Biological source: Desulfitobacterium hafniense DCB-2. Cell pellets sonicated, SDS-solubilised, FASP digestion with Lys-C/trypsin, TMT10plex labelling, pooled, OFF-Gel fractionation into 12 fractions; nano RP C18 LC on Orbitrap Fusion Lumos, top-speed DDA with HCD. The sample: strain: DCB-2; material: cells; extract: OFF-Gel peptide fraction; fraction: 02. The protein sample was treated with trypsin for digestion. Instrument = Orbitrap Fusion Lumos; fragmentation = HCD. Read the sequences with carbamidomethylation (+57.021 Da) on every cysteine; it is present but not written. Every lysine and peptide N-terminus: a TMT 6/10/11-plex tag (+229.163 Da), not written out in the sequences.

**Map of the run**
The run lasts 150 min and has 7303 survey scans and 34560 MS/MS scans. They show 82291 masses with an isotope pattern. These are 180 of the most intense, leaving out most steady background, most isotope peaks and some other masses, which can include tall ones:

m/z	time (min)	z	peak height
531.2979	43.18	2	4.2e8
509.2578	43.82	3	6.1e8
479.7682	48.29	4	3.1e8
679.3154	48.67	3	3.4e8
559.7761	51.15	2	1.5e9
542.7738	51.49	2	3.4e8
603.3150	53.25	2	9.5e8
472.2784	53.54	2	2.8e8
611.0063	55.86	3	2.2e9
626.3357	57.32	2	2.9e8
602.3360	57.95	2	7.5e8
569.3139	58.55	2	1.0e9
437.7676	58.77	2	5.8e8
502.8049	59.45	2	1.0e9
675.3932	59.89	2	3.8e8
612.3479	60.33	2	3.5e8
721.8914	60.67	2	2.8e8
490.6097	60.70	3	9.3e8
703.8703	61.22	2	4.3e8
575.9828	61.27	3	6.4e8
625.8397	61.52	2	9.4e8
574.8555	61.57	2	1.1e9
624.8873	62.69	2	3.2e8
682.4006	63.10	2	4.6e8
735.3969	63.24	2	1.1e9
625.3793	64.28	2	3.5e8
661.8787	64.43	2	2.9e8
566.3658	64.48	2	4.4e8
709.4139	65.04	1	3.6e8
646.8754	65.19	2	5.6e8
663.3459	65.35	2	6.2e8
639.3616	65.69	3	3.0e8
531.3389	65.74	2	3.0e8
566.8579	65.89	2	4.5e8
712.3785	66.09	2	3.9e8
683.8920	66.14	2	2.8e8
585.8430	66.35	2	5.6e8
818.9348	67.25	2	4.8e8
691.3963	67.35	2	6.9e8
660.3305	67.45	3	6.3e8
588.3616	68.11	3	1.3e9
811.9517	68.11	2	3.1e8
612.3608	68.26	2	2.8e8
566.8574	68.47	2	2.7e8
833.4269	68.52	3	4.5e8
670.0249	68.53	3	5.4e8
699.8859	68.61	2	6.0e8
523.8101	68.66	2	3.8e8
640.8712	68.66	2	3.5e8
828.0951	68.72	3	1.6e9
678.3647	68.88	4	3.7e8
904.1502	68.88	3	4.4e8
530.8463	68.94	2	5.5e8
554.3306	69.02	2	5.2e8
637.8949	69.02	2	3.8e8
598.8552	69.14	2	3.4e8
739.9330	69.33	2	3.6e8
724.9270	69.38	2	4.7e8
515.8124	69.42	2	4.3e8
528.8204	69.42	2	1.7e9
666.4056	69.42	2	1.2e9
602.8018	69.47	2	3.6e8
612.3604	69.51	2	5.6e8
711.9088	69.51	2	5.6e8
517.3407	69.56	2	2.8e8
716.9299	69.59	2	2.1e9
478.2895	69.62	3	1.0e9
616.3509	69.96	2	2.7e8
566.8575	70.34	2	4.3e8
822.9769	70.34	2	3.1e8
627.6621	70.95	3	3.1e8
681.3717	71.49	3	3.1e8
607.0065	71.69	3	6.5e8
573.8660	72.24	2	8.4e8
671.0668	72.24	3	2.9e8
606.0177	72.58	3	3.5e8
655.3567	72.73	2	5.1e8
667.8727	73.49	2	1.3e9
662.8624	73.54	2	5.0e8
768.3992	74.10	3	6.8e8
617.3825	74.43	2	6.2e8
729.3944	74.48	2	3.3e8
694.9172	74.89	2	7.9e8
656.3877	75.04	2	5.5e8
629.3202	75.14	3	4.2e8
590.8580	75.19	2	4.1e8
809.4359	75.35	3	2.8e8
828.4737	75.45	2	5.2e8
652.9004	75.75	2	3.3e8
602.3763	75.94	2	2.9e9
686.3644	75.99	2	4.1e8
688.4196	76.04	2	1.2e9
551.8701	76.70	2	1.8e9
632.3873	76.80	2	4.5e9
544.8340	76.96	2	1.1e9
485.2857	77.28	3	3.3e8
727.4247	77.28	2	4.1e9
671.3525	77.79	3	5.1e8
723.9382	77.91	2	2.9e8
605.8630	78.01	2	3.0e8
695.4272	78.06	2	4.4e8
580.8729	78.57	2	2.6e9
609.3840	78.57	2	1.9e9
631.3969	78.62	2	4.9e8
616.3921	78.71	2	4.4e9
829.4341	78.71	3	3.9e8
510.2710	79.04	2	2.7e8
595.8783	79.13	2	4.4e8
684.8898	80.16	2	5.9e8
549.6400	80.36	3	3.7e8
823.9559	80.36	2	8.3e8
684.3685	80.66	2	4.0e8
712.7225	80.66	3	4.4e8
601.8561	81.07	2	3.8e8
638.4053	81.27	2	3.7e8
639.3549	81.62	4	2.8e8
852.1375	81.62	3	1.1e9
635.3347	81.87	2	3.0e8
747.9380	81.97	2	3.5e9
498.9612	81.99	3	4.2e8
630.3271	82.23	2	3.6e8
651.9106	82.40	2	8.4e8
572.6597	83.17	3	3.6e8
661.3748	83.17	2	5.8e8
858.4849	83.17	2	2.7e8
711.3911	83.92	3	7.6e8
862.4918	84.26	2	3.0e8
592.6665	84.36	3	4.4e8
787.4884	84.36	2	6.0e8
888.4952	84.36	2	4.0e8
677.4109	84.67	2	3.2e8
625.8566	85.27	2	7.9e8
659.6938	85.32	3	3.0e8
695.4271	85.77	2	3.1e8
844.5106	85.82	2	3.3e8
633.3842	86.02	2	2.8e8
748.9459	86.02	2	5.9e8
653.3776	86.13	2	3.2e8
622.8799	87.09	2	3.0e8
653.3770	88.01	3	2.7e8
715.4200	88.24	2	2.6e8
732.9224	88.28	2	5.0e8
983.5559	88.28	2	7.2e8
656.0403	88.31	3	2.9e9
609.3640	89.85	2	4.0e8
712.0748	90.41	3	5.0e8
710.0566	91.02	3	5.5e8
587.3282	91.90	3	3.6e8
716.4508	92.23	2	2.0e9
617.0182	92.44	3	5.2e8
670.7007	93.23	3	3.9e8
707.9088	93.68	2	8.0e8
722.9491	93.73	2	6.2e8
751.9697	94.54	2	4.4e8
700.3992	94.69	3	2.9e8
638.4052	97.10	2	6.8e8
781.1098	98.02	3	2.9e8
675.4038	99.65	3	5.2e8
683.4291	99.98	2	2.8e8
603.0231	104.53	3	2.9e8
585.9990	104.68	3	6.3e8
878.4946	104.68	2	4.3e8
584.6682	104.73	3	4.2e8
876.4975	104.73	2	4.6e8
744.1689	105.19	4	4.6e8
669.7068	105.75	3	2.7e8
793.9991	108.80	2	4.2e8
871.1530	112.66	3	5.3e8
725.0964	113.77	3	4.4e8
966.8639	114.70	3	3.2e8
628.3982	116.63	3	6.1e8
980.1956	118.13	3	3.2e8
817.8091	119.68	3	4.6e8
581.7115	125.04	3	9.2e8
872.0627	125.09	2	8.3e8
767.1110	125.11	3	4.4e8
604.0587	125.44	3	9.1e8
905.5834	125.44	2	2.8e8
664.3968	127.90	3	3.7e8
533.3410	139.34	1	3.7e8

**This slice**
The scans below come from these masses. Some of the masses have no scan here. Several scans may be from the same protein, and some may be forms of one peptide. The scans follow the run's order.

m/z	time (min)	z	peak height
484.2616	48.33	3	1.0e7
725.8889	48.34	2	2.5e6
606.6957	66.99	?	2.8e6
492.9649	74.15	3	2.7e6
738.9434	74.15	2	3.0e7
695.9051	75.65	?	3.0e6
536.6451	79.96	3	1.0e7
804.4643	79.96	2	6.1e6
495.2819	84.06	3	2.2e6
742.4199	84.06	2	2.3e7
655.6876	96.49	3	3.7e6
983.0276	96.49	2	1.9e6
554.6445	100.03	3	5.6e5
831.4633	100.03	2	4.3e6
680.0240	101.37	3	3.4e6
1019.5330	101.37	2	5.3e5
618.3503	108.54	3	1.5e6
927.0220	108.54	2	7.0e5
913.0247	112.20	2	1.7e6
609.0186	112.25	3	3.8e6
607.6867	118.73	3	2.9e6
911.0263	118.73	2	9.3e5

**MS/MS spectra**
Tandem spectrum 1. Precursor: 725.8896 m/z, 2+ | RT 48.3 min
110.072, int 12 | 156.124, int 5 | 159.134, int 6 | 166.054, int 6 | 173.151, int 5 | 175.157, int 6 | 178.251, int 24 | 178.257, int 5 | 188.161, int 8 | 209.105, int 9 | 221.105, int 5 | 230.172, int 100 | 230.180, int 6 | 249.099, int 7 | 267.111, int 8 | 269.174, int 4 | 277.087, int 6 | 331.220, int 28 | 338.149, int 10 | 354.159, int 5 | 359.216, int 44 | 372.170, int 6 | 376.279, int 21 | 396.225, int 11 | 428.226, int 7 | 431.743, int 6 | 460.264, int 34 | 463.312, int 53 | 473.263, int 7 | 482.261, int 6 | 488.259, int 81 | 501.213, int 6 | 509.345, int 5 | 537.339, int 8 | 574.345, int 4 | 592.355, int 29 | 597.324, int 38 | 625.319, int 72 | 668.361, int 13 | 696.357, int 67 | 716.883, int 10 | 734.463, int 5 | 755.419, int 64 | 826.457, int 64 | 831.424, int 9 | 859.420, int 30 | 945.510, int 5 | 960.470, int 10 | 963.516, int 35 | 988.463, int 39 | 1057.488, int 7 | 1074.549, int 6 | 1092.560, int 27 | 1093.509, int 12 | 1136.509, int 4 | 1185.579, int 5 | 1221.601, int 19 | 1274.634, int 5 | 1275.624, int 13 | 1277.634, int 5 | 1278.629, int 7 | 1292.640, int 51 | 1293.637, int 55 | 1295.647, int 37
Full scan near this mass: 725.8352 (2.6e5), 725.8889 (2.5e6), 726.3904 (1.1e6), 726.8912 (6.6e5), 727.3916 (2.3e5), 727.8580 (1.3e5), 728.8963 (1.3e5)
Peak identities: 376.279 (y1), 463.312 (y2), 592.355 (y3), 755.419 (y4), 826.457 (y5), 963.516 (y6), 482.261 (y6^2), 1092.560 (y7), 359.216 (b1), 488.259 (b2), 625.319 (b3), 696.357 (b4), 859.420 (b5), 988.463 (b6), 574.345 (y3-H2O), 945.510 (y6-H2O), 1074.549 (y7-H2O), 1057.488 (b7-H2O), 331.220 (a1), 460.264 (a2), 597.324 (a3), 668.361 (a4), 831.424 (a5), 960.470 (a6), 716.883 (p-H2O^2), 209.105 (int. HA), 249.099 (int. EH-H2O), 267.111 (int. EH), 338.149 (int. EHA), 372.170 (int. HAY), 501.213 (int. EHAY), 110.072 (imm. H), 230.172 (tag ion)
Peptide matches:
1. EEHAYESK (prob. 0.99)

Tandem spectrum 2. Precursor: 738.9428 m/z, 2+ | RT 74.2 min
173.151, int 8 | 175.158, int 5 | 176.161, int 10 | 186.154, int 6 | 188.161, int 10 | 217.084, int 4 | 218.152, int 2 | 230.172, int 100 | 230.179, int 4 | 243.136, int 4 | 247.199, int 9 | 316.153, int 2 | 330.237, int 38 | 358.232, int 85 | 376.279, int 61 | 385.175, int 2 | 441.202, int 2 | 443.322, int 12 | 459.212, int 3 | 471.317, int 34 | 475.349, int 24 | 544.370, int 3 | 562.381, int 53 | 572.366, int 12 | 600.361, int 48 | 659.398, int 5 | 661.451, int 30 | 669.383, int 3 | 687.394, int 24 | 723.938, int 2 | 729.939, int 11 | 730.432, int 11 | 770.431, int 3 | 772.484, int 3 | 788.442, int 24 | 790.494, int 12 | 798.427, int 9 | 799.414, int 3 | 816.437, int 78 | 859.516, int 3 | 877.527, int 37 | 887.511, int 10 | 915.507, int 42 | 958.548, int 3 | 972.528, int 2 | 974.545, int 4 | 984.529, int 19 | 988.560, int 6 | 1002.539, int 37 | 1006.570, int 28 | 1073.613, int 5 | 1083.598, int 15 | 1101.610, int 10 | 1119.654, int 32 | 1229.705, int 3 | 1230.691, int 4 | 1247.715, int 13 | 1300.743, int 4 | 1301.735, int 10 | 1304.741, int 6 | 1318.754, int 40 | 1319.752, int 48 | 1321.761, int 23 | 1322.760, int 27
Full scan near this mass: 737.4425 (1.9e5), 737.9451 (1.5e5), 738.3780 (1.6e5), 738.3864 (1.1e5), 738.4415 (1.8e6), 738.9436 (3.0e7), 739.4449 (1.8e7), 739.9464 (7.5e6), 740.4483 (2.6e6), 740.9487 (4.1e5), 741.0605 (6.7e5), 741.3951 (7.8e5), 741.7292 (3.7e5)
Peak identities: 376.279 (y1), 475.349 (y2), 562.381 (y3), 661.451 (y4), 790.494 (y5), 877.527 (y6), 1006.570 (y7), 1119.654 (y8), 358.232 (b1), 471.317 (b2), 600.361 (b3), 687.394 (b4), 816.437 (b5), 915.507 (b6), 1002.539 (b7), 1101.610 (b8), 544.370 (y3-H2O), 772.484 (y5-H2O), 859.516 (y6-H2O), 988.560 (y7-H2O), 669.383 (b4-H2O), 798.427 (b5-H2O), 799.414 (b5-NH3), 984.529 (b7-H2O), 1083.598 (b8-H2O), 330.237 (a1), 443.322 (a2), 572.366 (a3), 659.398 (a4), 788.442 (a5), 887.511 (a6), 974.545 (a7), 1073.613 (a8), 729.939 (p-H2O^2), 730.432 (p-NH3^2), 217.084 (int. ES), 243.136 (int. LE), 316.153 (int. SEV), 459.212 (int. LESE), 230.172 (tag ion)
Peptide matches:
1. QLESEVSVK (prob. 0.99)

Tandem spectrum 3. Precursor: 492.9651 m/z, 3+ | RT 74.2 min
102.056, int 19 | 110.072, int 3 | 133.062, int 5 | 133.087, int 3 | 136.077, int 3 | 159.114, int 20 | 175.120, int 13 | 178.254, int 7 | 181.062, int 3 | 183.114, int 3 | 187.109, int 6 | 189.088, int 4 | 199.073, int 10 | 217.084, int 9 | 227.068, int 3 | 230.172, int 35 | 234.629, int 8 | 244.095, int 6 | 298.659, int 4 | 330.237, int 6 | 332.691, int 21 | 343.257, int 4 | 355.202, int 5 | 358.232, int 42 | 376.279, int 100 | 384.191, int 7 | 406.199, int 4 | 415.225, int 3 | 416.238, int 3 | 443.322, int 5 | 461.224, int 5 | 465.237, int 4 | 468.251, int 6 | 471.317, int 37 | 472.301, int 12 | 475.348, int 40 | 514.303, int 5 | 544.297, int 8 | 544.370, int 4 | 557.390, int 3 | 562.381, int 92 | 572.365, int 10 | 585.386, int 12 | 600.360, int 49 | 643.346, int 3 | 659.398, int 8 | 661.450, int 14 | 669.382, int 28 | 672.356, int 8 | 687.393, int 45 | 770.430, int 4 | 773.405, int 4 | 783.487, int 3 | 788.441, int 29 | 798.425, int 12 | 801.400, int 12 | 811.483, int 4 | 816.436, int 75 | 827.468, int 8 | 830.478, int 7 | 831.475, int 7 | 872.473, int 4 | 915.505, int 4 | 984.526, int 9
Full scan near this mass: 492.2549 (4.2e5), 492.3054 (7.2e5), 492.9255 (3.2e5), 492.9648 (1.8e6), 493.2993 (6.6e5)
The same neutral mass as scan 2, at another charge and at about the same time. Shared peaks include scan 2's b3, b4, b5, b6, y1, y2, y3 and y4.
Peak identities: 376.279 (y1), 475.348 (y2), 562.381 (y3), 661.450 (y4), 358.232 (b1), 471.317 (b2), 600.360 (b3), 687.393 (b4), 816.436 (b5), 915.505 (b6), 544.370 (y3-H2O), 669.382 (b4-H2O), 798.425 (b5-H2O), 984.526 (b7-H2O), 330.237 (a1), 443.322 (a2), 572.365 (a3), 659.398 (a4), 788.441 (a5), 159.114 (int. VS-CO), 187.109 (int. VS), 189.088 (int. ES-CO), 199.073 (int. ES-H2O), 217.084 (int. ES), 415.225 (int. EVSV), 102.056 (imm. E), 230.172 (tag ion)
Peptide matches:
1. QLESEVSVK (prob. 0.99)

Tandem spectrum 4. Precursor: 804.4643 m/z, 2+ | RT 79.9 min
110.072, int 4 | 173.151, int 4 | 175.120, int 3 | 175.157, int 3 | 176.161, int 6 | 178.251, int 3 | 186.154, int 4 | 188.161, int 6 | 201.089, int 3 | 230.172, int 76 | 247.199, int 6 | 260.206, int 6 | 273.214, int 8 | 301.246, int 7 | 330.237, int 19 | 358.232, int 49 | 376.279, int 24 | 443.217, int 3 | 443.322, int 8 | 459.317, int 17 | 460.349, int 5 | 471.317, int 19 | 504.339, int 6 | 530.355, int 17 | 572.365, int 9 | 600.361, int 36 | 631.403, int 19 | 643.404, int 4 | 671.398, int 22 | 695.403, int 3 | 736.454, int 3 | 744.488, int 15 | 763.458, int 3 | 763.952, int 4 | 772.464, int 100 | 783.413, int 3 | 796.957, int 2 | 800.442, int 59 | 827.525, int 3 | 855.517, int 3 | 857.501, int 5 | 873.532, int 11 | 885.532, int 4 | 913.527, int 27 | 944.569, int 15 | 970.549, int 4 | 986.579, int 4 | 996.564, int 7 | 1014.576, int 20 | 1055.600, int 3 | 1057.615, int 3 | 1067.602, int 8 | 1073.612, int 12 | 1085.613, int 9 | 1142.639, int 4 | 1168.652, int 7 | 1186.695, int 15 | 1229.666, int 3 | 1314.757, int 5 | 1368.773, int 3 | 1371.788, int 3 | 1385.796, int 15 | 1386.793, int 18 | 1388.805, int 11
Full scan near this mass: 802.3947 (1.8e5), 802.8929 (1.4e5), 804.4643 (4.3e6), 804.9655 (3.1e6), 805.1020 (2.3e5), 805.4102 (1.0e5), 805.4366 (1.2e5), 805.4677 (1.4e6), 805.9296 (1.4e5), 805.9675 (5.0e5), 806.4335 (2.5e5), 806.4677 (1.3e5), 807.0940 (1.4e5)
Peak identities: 376.279 (y1), 695.403 (y4), 358.232 (b1), 471.317 (b2), 600.361 (b3), 671.398 (b4), 800.442 (b5), 913.527 (b6), 1014.576 (b7), 1085.613 (b8), 459.317 (y2-CH4SO), 530.355 (y3-CH4SO), 631.403 (y4-CH4SO), 744.488 (y5-CH4SO), 873.532 (y6-CH4SO), 944.569 (y7-CH4SO), 1073.612 (y8-CH4SO), 1186.695 (y9-CH4SO), 783.413 (b5-NH3), 996.564 (b7-H2O), 1067.602 (b8-H2O), 1168.652 (b9-CH4SO), 330.237 (a1), 443.322 (a2), 572.365 (a3), 643.404 (a4), 885.532 (a6), 986.579 (a7), 1057.615 (a8), 772.464 (p-CH4SO^2), 443.217 (int. LEAE), 230.172 (tag ion)
Peptide matches:
1. QLEAEITAM(ox)K (prob. 0.99)

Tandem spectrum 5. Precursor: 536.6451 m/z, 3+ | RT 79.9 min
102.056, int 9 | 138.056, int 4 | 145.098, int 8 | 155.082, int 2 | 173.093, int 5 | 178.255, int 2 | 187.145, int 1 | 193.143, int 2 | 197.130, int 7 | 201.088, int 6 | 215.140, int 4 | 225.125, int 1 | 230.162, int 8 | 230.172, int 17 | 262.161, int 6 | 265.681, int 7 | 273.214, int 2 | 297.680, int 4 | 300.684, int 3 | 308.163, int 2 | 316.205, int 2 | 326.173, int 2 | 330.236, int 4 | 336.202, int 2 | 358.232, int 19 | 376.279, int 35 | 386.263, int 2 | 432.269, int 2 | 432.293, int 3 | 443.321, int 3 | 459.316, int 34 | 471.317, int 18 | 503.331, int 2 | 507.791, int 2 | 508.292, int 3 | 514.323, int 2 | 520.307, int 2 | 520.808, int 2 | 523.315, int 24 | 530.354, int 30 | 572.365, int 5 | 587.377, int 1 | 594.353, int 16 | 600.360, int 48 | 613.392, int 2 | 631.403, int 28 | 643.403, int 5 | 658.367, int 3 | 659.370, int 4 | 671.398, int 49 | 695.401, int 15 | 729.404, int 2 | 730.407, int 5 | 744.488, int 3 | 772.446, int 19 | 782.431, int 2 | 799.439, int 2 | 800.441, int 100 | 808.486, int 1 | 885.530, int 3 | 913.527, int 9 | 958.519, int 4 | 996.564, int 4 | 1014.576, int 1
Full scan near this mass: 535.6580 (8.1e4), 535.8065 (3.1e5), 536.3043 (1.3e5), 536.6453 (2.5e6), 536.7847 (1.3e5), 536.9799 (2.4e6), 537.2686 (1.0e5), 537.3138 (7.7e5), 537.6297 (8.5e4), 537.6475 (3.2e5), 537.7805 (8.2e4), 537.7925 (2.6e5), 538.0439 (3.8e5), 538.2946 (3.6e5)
The same neutral mass as scan 4, at another charge and at about the same time. Shared peaks include that scan's b2, b3, b4, b5, b6, b7, y1 and y4.
Peak identities: 376.279 (y1), 523.315 (y2), 262.161 (y2^2), 594.353 (y3), 297.680 (y3^2), 695.401 (y4), 808.486 (y5), 358.232 (b1), 471.317 (b2), 600.360 (b3), 671.398 (b4), 800.441 (b5), 913.527 (b6), 1014.576 (b7), 459.316 (y2-CH4SO), 230.162 (y2-CH4SO^2), 530.354 (y3-CH4SO), 265.681 (y3-CH4SO^2), 631.403 (y4-CH4SO), 744.488 (y5-CH4SO), 782.431 (b5-H2O), 996.564 (b7-H2O), 330.236 (a1), 443.321 (a2), 572.365 (a3), 643.403 (a4), 772.446 (a5), 885.530 (a6), 145.098 (int. TA-CO), 155.082 (int. TA-H2O), 173.093 (int. TA), 187.145 (int. IT-CO), 197.130 (int. IT-H2O), 201.088 (int. EA), 215.140 (int. IT), 102.056 (imm. E), 230.172 (tag ion)
Peptide matches:
1. QLEAEITAM(ox)K (prob. 0.99)

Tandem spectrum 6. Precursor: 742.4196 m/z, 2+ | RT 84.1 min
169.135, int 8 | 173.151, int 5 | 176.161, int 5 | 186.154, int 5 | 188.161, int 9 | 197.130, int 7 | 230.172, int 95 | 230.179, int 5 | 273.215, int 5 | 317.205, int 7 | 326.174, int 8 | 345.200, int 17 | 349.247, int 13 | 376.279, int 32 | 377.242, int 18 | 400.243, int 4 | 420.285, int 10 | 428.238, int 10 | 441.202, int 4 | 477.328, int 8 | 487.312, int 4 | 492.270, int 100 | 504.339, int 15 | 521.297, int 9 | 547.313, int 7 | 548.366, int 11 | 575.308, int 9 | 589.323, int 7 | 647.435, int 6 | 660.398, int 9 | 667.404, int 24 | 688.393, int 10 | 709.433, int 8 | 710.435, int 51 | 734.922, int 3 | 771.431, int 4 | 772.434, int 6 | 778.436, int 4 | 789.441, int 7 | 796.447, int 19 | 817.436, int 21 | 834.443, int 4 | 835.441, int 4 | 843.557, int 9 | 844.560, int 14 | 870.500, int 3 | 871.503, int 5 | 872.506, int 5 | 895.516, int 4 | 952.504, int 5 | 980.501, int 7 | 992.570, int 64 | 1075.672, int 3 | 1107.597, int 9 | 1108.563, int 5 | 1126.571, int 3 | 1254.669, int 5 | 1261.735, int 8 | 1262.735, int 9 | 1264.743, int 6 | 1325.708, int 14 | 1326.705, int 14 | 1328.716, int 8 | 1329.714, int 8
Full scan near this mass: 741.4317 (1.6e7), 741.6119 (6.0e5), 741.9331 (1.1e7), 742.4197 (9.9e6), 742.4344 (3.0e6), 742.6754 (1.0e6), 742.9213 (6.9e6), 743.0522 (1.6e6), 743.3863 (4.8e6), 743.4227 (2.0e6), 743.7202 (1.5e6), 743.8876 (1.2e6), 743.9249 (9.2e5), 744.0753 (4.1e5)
Peak identities: 376.279 (y1), 504.339 (y2), 667.404 (y3), 796.447 (y4), 895.516 (y5), 992.570 (y6), 1107.597 (y7), 377.242 (b1), 492.270 (b2), 589.323 (b3), 688.393 (b4), 817.436 (b5), 980.501 (b6), 1108.563 (b7), 487.312 (y2-NH3), 778.436 (y4-H2O), 349.247 (a1), 660.398 (a4), 789.441 (a5), 952.504 (a6), 169.135 (int. PV-CO), 197.130 (int. PV), 326.174 (int. PVE), 441.202 (int. DPVE), 230.172 (tag ion)
Peptide matches:
1. FDPVEYQK (prob. 0.99)

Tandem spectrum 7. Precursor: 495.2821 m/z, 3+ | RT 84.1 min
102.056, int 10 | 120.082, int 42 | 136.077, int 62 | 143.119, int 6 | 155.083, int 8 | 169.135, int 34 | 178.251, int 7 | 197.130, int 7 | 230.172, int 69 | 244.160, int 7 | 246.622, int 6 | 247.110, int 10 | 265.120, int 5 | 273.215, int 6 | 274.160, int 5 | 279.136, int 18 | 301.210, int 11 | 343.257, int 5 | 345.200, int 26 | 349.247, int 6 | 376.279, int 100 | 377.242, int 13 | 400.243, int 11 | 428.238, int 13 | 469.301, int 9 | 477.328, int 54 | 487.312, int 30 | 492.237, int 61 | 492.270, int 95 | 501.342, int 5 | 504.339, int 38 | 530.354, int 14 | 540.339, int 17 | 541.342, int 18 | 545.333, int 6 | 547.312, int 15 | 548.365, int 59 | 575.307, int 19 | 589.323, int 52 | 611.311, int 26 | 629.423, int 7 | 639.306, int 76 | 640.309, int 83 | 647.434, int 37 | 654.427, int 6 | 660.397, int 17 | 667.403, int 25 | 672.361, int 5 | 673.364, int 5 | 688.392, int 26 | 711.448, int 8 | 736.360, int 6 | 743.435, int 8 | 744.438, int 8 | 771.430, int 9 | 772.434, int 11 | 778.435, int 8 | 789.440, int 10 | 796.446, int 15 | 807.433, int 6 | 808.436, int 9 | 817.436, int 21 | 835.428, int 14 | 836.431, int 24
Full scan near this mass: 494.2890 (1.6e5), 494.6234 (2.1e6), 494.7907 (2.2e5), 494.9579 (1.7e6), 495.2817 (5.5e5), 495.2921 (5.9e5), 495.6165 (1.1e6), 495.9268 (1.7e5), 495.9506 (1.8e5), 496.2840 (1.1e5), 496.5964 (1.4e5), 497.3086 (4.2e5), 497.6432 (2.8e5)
The same neutral mass as scan 6, at another charge and at about the same time. The peaks in common include that scan's b2, b3, b4, b5, y1, y2, y3 and y4.
Peak identities: 376.279 (y1), 504.339 (y2), 667.403 (y3), 796.446 (y4), 377.242 (b1), 492.270 (b2), 589.323 (b3), 688.392 (b4), 817.436 (b5), 487.312 (y2-NH3), 244.160 (y2-NH3^2), 778.435 (y4-H2O), 349.247 (a1), 660.397 (a4), 789.440 (a5), 102.056 (imm. E), 120.082 (imm. F), 136.077 (imm. Y), 230.172 (tag ion)
Peptide matches:
1. FDPVEYQK (prob. 0.99)
Looks chimeric with: DM(ox)FPVVATK, charge 3, m/z 494.62; its peaks: 477.328 (y2), 492.237 (b2), 548.365 (y3), 639.306 (b3), 647.434 (y4), 736.360 (b4), 835.428 (b5)

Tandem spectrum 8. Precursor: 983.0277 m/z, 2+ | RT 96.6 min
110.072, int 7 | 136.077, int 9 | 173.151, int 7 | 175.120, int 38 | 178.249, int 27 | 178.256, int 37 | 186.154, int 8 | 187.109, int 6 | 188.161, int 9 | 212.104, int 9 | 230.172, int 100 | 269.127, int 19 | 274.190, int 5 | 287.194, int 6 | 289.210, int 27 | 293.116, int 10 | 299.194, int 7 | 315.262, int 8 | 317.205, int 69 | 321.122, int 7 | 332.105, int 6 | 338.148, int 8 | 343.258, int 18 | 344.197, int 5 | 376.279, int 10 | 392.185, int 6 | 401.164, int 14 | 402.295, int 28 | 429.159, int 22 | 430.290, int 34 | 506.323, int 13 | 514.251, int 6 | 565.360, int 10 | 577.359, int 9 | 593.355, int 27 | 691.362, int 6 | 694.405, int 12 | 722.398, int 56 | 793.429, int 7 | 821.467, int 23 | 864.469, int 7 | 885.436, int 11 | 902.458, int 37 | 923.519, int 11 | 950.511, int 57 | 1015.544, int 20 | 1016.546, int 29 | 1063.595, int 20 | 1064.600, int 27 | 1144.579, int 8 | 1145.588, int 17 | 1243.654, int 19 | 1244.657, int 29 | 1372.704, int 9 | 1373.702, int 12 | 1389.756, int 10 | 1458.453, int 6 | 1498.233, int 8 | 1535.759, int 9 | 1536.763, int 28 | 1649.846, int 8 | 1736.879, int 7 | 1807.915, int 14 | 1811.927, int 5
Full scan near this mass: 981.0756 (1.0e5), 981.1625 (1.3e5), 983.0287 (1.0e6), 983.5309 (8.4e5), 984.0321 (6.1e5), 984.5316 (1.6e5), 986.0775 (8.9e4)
Peak identities: 175.120 (y1), 274.190 (y2), 691.362 (y6), 902.458 (y8), 1015.544 (y9), 1144.579 (y10), 1243.654 (y11), 1372.704 (y12), 1535.759 (y13), 317.205 (b1), 430.290 (b2), 593.355 (b3), 722.398 (b4), 821.467 (b5), 950.511 (b6), 1063.595 (b7), 344.197 (y3-NH3), 885.436 (y8-NH3), 289.210 (a1), 402.295 (a2), 565.360 (a3), 694.405 (a4), 187.109 (int. SV), 212.104 (int. PN), 269.127 (int. PNG), 293.116 (int. YE), 332.105 (int. NGC), 392.185 (int. YEV), 429.159 (int. PNGC), 136.077 (imm. Y), 230.172 (tag ion), 1064.600 (b7 M+1), 1244.657 (y11 M+1), 1373.702 (y12 M+1)
Peptide matches:
1. SIYEVELPNGCISVR (prob. 0.99)

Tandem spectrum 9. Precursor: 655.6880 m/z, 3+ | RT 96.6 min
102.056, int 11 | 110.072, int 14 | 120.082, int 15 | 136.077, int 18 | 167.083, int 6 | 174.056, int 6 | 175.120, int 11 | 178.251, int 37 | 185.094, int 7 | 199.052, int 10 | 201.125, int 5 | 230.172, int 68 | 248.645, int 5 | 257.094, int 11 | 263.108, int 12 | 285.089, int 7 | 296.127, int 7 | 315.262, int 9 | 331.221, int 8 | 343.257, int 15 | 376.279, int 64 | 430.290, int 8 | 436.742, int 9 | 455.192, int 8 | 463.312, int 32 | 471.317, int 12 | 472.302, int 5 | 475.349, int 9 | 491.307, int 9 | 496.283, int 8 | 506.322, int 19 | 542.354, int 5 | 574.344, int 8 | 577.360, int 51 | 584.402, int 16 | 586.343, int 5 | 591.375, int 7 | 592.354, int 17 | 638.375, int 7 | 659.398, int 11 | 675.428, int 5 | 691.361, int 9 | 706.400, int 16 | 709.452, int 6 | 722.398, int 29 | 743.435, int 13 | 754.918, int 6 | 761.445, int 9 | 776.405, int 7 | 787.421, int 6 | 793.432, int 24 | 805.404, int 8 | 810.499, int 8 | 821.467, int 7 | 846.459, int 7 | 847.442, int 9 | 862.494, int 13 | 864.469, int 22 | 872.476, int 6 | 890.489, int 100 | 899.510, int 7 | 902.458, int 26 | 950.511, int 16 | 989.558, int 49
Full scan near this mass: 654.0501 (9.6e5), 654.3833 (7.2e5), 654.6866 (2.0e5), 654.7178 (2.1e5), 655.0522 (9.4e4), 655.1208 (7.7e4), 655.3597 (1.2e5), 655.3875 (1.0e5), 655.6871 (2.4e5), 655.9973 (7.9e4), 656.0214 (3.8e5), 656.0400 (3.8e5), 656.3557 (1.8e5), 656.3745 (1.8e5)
The same neutral mass as scan 8, in a different charge state and at about the same time. Recurring here: scan 8's b2, b4, b5, b6, y1, y6 and y8.
Peak identities: 175.120 (y1), 691.361 (y6), 805.404 (y7), 902.458 (y8), 430.290 (b2), 722.398 (b4), 821.467 (b5), 950.511 (b6), 102.056 (imm. E), 136.077 (imm. Y), 230.172 (tag ion)
Peptide matches:
1. SIYEVELPNGCISVR (prob. 0.90)

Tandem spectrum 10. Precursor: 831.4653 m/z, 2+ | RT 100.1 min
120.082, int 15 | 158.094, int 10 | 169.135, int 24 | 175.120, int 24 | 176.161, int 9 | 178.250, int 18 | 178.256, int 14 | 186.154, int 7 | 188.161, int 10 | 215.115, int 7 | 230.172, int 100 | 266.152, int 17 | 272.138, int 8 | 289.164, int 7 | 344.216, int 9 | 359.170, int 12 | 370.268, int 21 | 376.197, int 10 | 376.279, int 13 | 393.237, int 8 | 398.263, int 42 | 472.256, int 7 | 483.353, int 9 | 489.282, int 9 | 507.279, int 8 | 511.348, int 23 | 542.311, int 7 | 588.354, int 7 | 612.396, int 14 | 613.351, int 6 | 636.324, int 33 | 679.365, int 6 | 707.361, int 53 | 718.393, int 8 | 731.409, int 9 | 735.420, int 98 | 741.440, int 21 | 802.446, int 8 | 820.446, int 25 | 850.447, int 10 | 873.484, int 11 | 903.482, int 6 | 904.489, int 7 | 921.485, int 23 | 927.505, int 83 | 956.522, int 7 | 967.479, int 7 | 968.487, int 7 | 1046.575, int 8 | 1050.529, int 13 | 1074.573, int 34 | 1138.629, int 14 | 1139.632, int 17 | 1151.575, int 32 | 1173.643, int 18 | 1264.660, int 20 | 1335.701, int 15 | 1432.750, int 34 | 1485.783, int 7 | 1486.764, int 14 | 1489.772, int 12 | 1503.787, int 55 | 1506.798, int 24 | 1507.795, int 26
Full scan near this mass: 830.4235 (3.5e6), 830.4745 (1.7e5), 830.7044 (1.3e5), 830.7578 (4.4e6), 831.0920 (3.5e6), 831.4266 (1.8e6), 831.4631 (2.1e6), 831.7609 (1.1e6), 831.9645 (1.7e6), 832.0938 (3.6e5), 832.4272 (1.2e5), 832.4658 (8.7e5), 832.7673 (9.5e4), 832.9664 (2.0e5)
Peak identities: 175.120 (y1), 289.164 (y3), 376.197 (y4), 489.282 (y5), 588.354 (y6), 735.420 (y7), 850.447 (y8), 921.485 (y9), 1050.529 (y10), 1151.575 (y11), 1264.660 (y12), 1335.701 (y13), 398.263 (b2), 511.348 (b3), 612.396 (b4), 741.440 (b5), 927.505 (b7), 1074.573 (b8), 1173.643 (b9), 158.094 (y1-NH3), 215.115 (y2-NH3), 272.138 (y3-NH3), 359.170 (y4-NH3), 472.256 (y5-NH3), 718.393 (y7-NH3), 903.482 (y9-H2O), 370.268 (a2), 483.353 (a3), 1046.575 (a8), 120.082 (imm. F), 230.172 (tag ion), 904.489 (y9-H2O M+1)
Peptide matches:
1. PALTEADFVISGGR (prob. 0.99)

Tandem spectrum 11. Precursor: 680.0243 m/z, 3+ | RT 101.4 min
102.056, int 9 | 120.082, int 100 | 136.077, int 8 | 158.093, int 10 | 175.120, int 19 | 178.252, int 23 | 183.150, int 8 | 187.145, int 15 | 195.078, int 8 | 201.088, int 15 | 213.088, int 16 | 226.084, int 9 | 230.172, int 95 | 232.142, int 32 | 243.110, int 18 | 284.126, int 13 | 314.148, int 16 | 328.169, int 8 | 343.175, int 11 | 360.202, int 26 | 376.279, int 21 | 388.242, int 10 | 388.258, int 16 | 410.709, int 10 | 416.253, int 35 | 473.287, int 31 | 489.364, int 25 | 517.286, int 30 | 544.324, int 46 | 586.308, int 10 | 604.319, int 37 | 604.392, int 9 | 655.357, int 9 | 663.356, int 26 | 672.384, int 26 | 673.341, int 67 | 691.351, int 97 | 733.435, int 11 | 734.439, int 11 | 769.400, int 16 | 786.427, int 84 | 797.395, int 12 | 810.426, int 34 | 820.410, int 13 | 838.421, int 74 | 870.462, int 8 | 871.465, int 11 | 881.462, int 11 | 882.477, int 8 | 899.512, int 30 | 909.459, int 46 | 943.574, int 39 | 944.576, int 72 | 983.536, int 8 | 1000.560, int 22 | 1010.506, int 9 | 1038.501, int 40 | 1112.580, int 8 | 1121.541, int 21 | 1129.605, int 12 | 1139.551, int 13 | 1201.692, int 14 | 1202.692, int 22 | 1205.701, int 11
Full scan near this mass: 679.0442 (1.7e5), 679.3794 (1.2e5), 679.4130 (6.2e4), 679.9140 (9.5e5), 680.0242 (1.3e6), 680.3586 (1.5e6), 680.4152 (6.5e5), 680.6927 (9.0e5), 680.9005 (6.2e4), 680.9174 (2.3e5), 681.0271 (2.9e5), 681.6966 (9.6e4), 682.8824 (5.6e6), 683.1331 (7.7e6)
Peak identities: 175.120 (y1), 232.142 (y2), 360.202 (y3), 473.287 (y4), 544.324 (y5), 672.384 (y6), 786.427 (y7), 899.512 (y8), 1000.560 (y9), 1129.605 (y10), 388.242 (b2), 517.286 (b3), 604.319 (b4), 691.351 (b5), 838.421 (b6), 909.459 (b7), 1038.501 (b8), 1139.551 (b9), 158.093 (y1-NH3), 343.175 (y3-NH3), 655.357 (y6-NH3), 769.400 (y7-NH3), 983.536 (y9-NH3), 1112.580 (y10-NH3), 586.308 (b4-H2O), 673.341 (b5-H2O), 820.410 (b6-H2O), 1121.541 (b9-H2O), 663.356 (a5), 810.426 (a6), 881.462 (a7), 1010.506 (a8), 201.088 (int. AE), 243.110 (int. NQ), 314.148 (int. NQA), 102.056 (imm. E), 120.082 (imm. F), 230.172 (tag ion)
Peptide matches:
1. GTESSFAETLNQALQGR (prob. 0.99)

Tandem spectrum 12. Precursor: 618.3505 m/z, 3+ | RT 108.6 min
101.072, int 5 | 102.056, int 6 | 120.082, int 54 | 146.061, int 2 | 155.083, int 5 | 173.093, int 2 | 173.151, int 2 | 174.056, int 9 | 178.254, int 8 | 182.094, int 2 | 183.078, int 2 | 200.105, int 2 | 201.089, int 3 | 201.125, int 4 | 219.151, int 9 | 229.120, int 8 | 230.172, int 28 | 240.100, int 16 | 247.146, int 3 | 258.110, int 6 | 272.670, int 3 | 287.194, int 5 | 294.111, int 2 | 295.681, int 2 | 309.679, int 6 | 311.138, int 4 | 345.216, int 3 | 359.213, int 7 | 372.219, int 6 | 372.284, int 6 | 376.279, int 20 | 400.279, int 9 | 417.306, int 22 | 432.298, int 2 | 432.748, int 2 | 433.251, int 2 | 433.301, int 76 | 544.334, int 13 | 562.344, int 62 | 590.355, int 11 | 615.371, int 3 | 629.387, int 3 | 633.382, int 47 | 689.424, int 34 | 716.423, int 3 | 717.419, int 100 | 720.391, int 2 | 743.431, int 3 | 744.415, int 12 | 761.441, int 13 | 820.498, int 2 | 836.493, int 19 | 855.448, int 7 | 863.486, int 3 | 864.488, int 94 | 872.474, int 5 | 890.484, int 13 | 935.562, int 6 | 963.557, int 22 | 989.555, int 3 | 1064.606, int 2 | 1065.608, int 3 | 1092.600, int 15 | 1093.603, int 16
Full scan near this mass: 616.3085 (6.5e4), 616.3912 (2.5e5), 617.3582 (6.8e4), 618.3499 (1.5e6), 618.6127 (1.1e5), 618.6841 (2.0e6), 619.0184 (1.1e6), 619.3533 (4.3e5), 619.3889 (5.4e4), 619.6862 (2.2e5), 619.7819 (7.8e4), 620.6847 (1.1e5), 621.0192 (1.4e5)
Peak identities: 376.279 (y1), 433.301 (y2), 562.344 (y3), 633.382 (y4), 761.441 (y5), 890.484 (y6), 989.555 (y7), 287.194 (b1), 400.279 (b2), 717.419 (b4), 864.488 (b5), 963.557 (b6), 1092.600 (b7), 544.334 (y3-H2O), 272.670 (y3-H2O^2), 615.371 (y4-H2O), 743.431 (y5-H2O), 744.415 (y5-NH3), 372.219 (y5-H2O^2), 872.474 (y6-H2O), 372.284 (a2), 590.355 (a3), 689.424 (a4), 836.493 (a5), 935.562 (a6), 1064.606 (a7), 173.093 (int. AE-CO), 183.078 (int. AE-H2O), 200.105 (int. QA), 201.089 (int. AE), 201.125 (int. VE-CO), 219.151 (int. VF-CO), 229.120 (int. VE), 240.100 (int. EQ-H2O), 247.146 (int. VF), 258.110 (int. EQ), 101.072 (imm. Q), 102.056 (imm. E), 120.082 (imm. F), 230.172 (tag ion), 1065.608 (a7 M+1), 1093.603 (b7 M+1)
Peptide matches:
1. GIW(diox)VFVEQAEGK (prob. 0.90)

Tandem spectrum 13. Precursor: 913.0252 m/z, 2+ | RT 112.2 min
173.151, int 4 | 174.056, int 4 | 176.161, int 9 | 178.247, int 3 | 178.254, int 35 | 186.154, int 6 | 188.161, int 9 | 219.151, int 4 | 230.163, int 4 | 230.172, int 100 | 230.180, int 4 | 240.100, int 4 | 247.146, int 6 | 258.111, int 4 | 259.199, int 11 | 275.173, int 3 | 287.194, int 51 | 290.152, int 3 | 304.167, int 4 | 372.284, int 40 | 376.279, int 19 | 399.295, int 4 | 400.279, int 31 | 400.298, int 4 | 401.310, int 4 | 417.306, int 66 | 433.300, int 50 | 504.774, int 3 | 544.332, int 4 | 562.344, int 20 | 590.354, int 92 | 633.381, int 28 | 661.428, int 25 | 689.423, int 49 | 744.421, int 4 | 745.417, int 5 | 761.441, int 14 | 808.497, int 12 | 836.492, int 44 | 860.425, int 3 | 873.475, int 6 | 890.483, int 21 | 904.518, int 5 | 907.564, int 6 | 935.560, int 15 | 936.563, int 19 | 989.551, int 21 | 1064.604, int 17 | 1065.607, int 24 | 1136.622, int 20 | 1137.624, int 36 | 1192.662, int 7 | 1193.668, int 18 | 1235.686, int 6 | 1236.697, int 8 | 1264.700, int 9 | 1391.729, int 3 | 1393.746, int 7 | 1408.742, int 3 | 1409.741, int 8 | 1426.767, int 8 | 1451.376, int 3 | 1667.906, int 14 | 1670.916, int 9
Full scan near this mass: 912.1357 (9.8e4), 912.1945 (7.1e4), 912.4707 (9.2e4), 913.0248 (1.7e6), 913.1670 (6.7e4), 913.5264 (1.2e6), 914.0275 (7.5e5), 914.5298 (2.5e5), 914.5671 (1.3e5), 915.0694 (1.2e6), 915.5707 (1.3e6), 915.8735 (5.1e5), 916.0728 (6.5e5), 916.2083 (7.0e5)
Compared with scan 12, this peptide measures about 27.99 Da lighter. Recurring here: that scan's b2, y1, y2, y3, y4, y5, y6 and y7. Shifted by that mass: scan 12's b4 to 689.423, b5 to 836.492, b6 to 935.560, b7 to 1064.604.
Peak identities: 376.279 (y1), 433.300 (y2), 562.344 (y3), 633.381 (y4), 761.441 (y5), 890.483 (y6), 989.551 (y7), 1136.622 (y8), 1235.686 (y9), 287.194 (b1), 400.279 (b2), 590.354 (b3), 689.423 (b4), 836.492 (b5), 935.560 (b6), 1064.604 (b7), 1192.662 (b8), 544.332 (y3-H2O), 744.421 (y5-NH3), 1408.742 (y10-NH3), 259.199 (a1), 372.284 (a2), 661.428 (a4), 808.497 (a5), 907.564 (a6), 904.518 (p-NH3^2), 219.151 (int. VF-CO), 240.100 (int. EQ-H2O), 247.146 (int. VF), 258.111 (int. EQ), 290.152 (int. W(kyn)V), 304.167 (int. IW(kyn)), 230.172 (tag ion), 1236.697 (y9 M+1)
Peptide matches:
1. GIW(kyn)VFVEQAEGK (prob. 0.90)

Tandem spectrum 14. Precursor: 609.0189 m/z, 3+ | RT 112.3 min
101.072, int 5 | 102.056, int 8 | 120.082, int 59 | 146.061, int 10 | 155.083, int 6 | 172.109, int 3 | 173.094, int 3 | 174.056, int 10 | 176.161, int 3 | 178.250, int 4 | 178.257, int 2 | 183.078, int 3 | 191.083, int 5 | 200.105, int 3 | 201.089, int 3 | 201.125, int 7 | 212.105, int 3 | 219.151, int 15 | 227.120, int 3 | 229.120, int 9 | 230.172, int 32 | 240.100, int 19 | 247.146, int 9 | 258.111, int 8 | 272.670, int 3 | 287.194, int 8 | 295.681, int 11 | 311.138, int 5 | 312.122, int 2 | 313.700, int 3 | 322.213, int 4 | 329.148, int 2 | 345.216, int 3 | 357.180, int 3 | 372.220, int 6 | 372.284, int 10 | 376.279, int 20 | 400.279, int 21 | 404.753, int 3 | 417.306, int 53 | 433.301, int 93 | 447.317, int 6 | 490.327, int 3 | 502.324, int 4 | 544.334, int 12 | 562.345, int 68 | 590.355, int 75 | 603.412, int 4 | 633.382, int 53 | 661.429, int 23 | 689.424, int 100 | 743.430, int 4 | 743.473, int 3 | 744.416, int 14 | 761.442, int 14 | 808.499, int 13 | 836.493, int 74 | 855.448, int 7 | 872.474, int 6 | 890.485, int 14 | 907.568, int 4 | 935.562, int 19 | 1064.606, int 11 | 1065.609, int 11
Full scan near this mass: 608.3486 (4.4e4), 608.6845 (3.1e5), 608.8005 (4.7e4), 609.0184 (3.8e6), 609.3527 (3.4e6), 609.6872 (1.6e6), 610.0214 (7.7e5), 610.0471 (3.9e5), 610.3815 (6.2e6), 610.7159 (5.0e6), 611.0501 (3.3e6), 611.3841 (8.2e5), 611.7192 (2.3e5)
Same neutral mass as scan 13, in a different charge state and at about the same time. Recurring here: that scan's b6, b7, y1, y2, y3, y4, y5 and y6.
Peak identities: 376.279 (y1), 433.301 (y2), 562.345 (y3), 633.382 (y4), 761.442 (y5), 890.485 (y6), 287.194 (b1), 400.279 (b2), 590.355 (b3), 689.424 (b4), 836.493 (b5), 935.562 (b6), 1064.606 (b7), 544.334 (y3-H2O), 272.670 (y3-H2O^2), 743.430 (y5-H2O), 744.416 (y5-NH3), 372.220 (y5-H2O^2), 872.474 (y6-H2O), 372.284 (a2), 661.429 (a4), 808.499 (a5), 907.568 (a6), 172.109 (int. QA-CO), 173.094 (int. AE-CO), 183.078 (int. AE-H2O), 200.105 (int. QA), 201.089 (int. AE), 201.125 (int. VE-CO), 219.151 (int. VF-CO), 229.120 (int. VE), 240.100 (int. EQ-H2O), 247.146 (int. VF), 258.111 (int. EQ), 311.138 (int. EQA-H2O), 329.148 (int. EQA), 357.180 (int. VEQ), 101.072 (imm. Q), 102.056 (imm. E), 120.082 (imm. F), 230.172 (tag ion), 1065.609 (b7 M+1)
Peptide matches:
1. GIW(kyn)VFVEQAEGK (prob. 0.90)

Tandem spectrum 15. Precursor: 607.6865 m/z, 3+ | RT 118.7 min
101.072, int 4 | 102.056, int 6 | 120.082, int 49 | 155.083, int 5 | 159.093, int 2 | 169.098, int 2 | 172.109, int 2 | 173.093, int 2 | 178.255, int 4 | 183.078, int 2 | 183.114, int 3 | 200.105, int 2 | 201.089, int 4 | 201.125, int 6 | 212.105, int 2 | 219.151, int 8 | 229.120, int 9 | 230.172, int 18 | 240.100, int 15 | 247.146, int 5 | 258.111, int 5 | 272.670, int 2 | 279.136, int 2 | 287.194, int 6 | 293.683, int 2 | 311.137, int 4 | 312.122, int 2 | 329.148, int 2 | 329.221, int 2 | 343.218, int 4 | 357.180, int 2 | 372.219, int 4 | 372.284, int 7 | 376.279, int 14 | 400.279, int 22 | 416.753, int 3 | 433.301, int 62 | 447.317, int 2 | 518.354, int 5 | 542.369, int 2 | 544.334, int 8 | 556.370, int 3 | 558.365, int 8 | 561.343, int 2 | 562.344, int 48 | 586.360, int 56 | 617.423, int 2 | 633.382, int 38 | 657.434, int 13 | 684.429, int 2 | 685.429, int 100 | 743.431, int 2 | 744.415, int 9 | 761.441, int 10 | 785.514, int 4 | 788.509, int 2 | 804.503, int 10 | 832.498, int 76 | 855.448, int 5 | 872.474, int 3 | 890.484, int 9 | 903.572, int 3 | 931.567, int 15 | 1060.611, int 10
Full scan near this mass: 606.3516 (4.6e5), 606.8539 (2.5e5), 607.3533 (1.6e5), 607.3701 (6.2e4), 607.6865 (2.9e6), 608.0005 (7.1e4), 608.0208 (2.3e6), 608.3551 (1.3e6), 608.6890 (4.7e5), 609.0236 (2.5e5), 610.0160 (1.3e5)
Against scan 14, this peptide measures about 4.00 Da lighter. Shared peaks include scan 14's b1, b2, y1, y2, y3, y4, y5 and y6. Moved by the same mass: that scan's b3 to 586.360, b4 to 685.429, b5 to 832.498, b6 to 931.567, b7 to 1060.611.
Peak identities: 376.279 (y1), 433.301 (y2), 562.344 (y3), 633.382 (y4), 761.441 (y5), 890.484 (y6), 287.194 (b1), 400.279 (b2), 586.360 (b3), 685.429 (b4), 832.498 (b5), 931.567 (b6), 1060.611 (b7), 544.334 (y3-H2O), 272.670 (y3-H2O^2), 743.431 (y5-H2O), 744.415 (y5-NH3), 372.219 (y5-H2O^2), 872.474 (y6-H2O), 372.284 (a2), 558.365 (a3), 657.434 (a4), 804.503 (a5), 903.572 (a6), 172.109 (int. QA-CO), 173.093 (int. AE-CO), 183.078 (int. AE-H2O), 200.105 (int. QA), 201.089 (int. AE), 201.125 (int. VE-CO), 219.151 (int. VF-CO), 229.120 (int. VE), 240.100 (int. EQ-H2O), 247.146 (int. VF), 258.111 (int. EQ), 311.137 (int. EQA-H2O), 329.148 (int. EQA), 357.180 (int. VEQ), 101.072 (imm. Q), 102.056 (imm. E), 120.082 (imm. F), 159.093 (imm. W), 230.172 (tag ion)
Peptide matches:
1. GIWVFVEQAEGK (prob. 0.99)

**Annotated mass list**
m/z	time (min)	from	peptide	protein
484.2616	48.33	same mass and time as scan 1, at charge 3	EEHAYESK	Methyltransferase type 12 (B8FVR5)
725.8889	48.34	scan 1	EEHAYESK	Methyltransferase type 12 (B8FVR5)
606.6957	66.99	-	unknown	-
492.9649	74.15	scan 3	QLESEVSVK	Methyltransferase type 12 (B8FVR5)
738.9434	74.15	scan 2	QLESEVSVK	Methyltransferase type 12 (B8FVR5)
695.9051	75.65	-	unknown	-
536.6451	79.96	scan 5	QLEAEITAM(ox)K	Methyltransferase type 12 (B8FVR5)
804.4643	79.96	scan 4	QLEAEITAM(ox)K	Methyltransferase type 12 (B8FVR5)
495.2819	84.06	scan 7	FDPVEYQK	Methyltransferase type 12 (B8FVR5)
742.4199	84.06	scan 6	FDPVEYQK	Methyltransferase type 12 (B8FVR5)
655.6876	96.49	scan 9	SIYEVELPNGCISVR	Methyltransferase type 12 (B8FVR5)
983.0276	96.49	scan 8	SIYEVELPNGCISVR	Methyltransferase type 12 (B8FVR5)
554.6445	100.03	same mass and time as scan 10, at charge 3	PALTEADFVISGGR	Electron transfer flavoprotein alpha/beta-subunit (B8FXG5)
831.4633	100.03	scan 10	PALTEADFVISGGR	Electron transfer flavoprotein alpha/beta-subunit (B8FXG5)
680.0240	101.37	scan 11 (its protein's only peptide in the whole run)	GTESSFAETLNQALQGR	Flagellar basal-body rod protein FlgC (B8FTR8) (rests on one peptide)
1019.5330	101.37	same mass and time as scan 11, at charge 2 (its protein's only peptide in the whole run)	GTESSFAETLNQALQGR	Flagellar basal-body rod protein FlgC (B8FTR8) (rests on one peptide)
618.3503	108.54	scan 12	GIW(diox)VFVEQAEGK	Electron transfer flavoprotein alpha/beta-subunit (B8FXG5)
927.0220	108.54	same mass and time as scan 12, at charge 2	GIW(diox)VFVEQAEGK	Electron transfer flavoprotein alpha/beta-subunit (B8FXG5)
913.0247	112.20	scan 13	GIW(kyn)VFVEQAEGK	Electron transfer flavoprotein alpha/beta-subunit (B8FXG5)
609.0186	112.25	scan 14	GIW(kyn)VFVEQAEGK	Electron transfer flavoprotein alpha/beta-subunit (B8FXG5)
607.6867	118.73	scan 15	GIWVFVEQAEGK	Electron transfer flavoprotein alpha/beta-subunit (B8FXG5)
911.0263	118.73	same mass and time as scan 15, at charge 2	GIWVFVEQAEGK	Electron transfer flavoprotein alpha/beta-subunit (B8FXG5)

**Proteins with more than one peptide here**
- Scans 1, 2, 3, 4, 5, 6, 7, 8 and 9: 5 peptides of Methyltransferase type 12 (Dhaf_4464, B8FVR5). These scans cover residues 252-259, 286-308, 461-469 and 510-519 of its 543 residues.
- Scans 10, 12, 13, 14 and 15: 2 peptides of Electron transfer flavoprotein alpha/beta-subunit (Dhaf_2861, B8FXG5). These scans cover residues 4-15 and 203-216 of its 329 residues.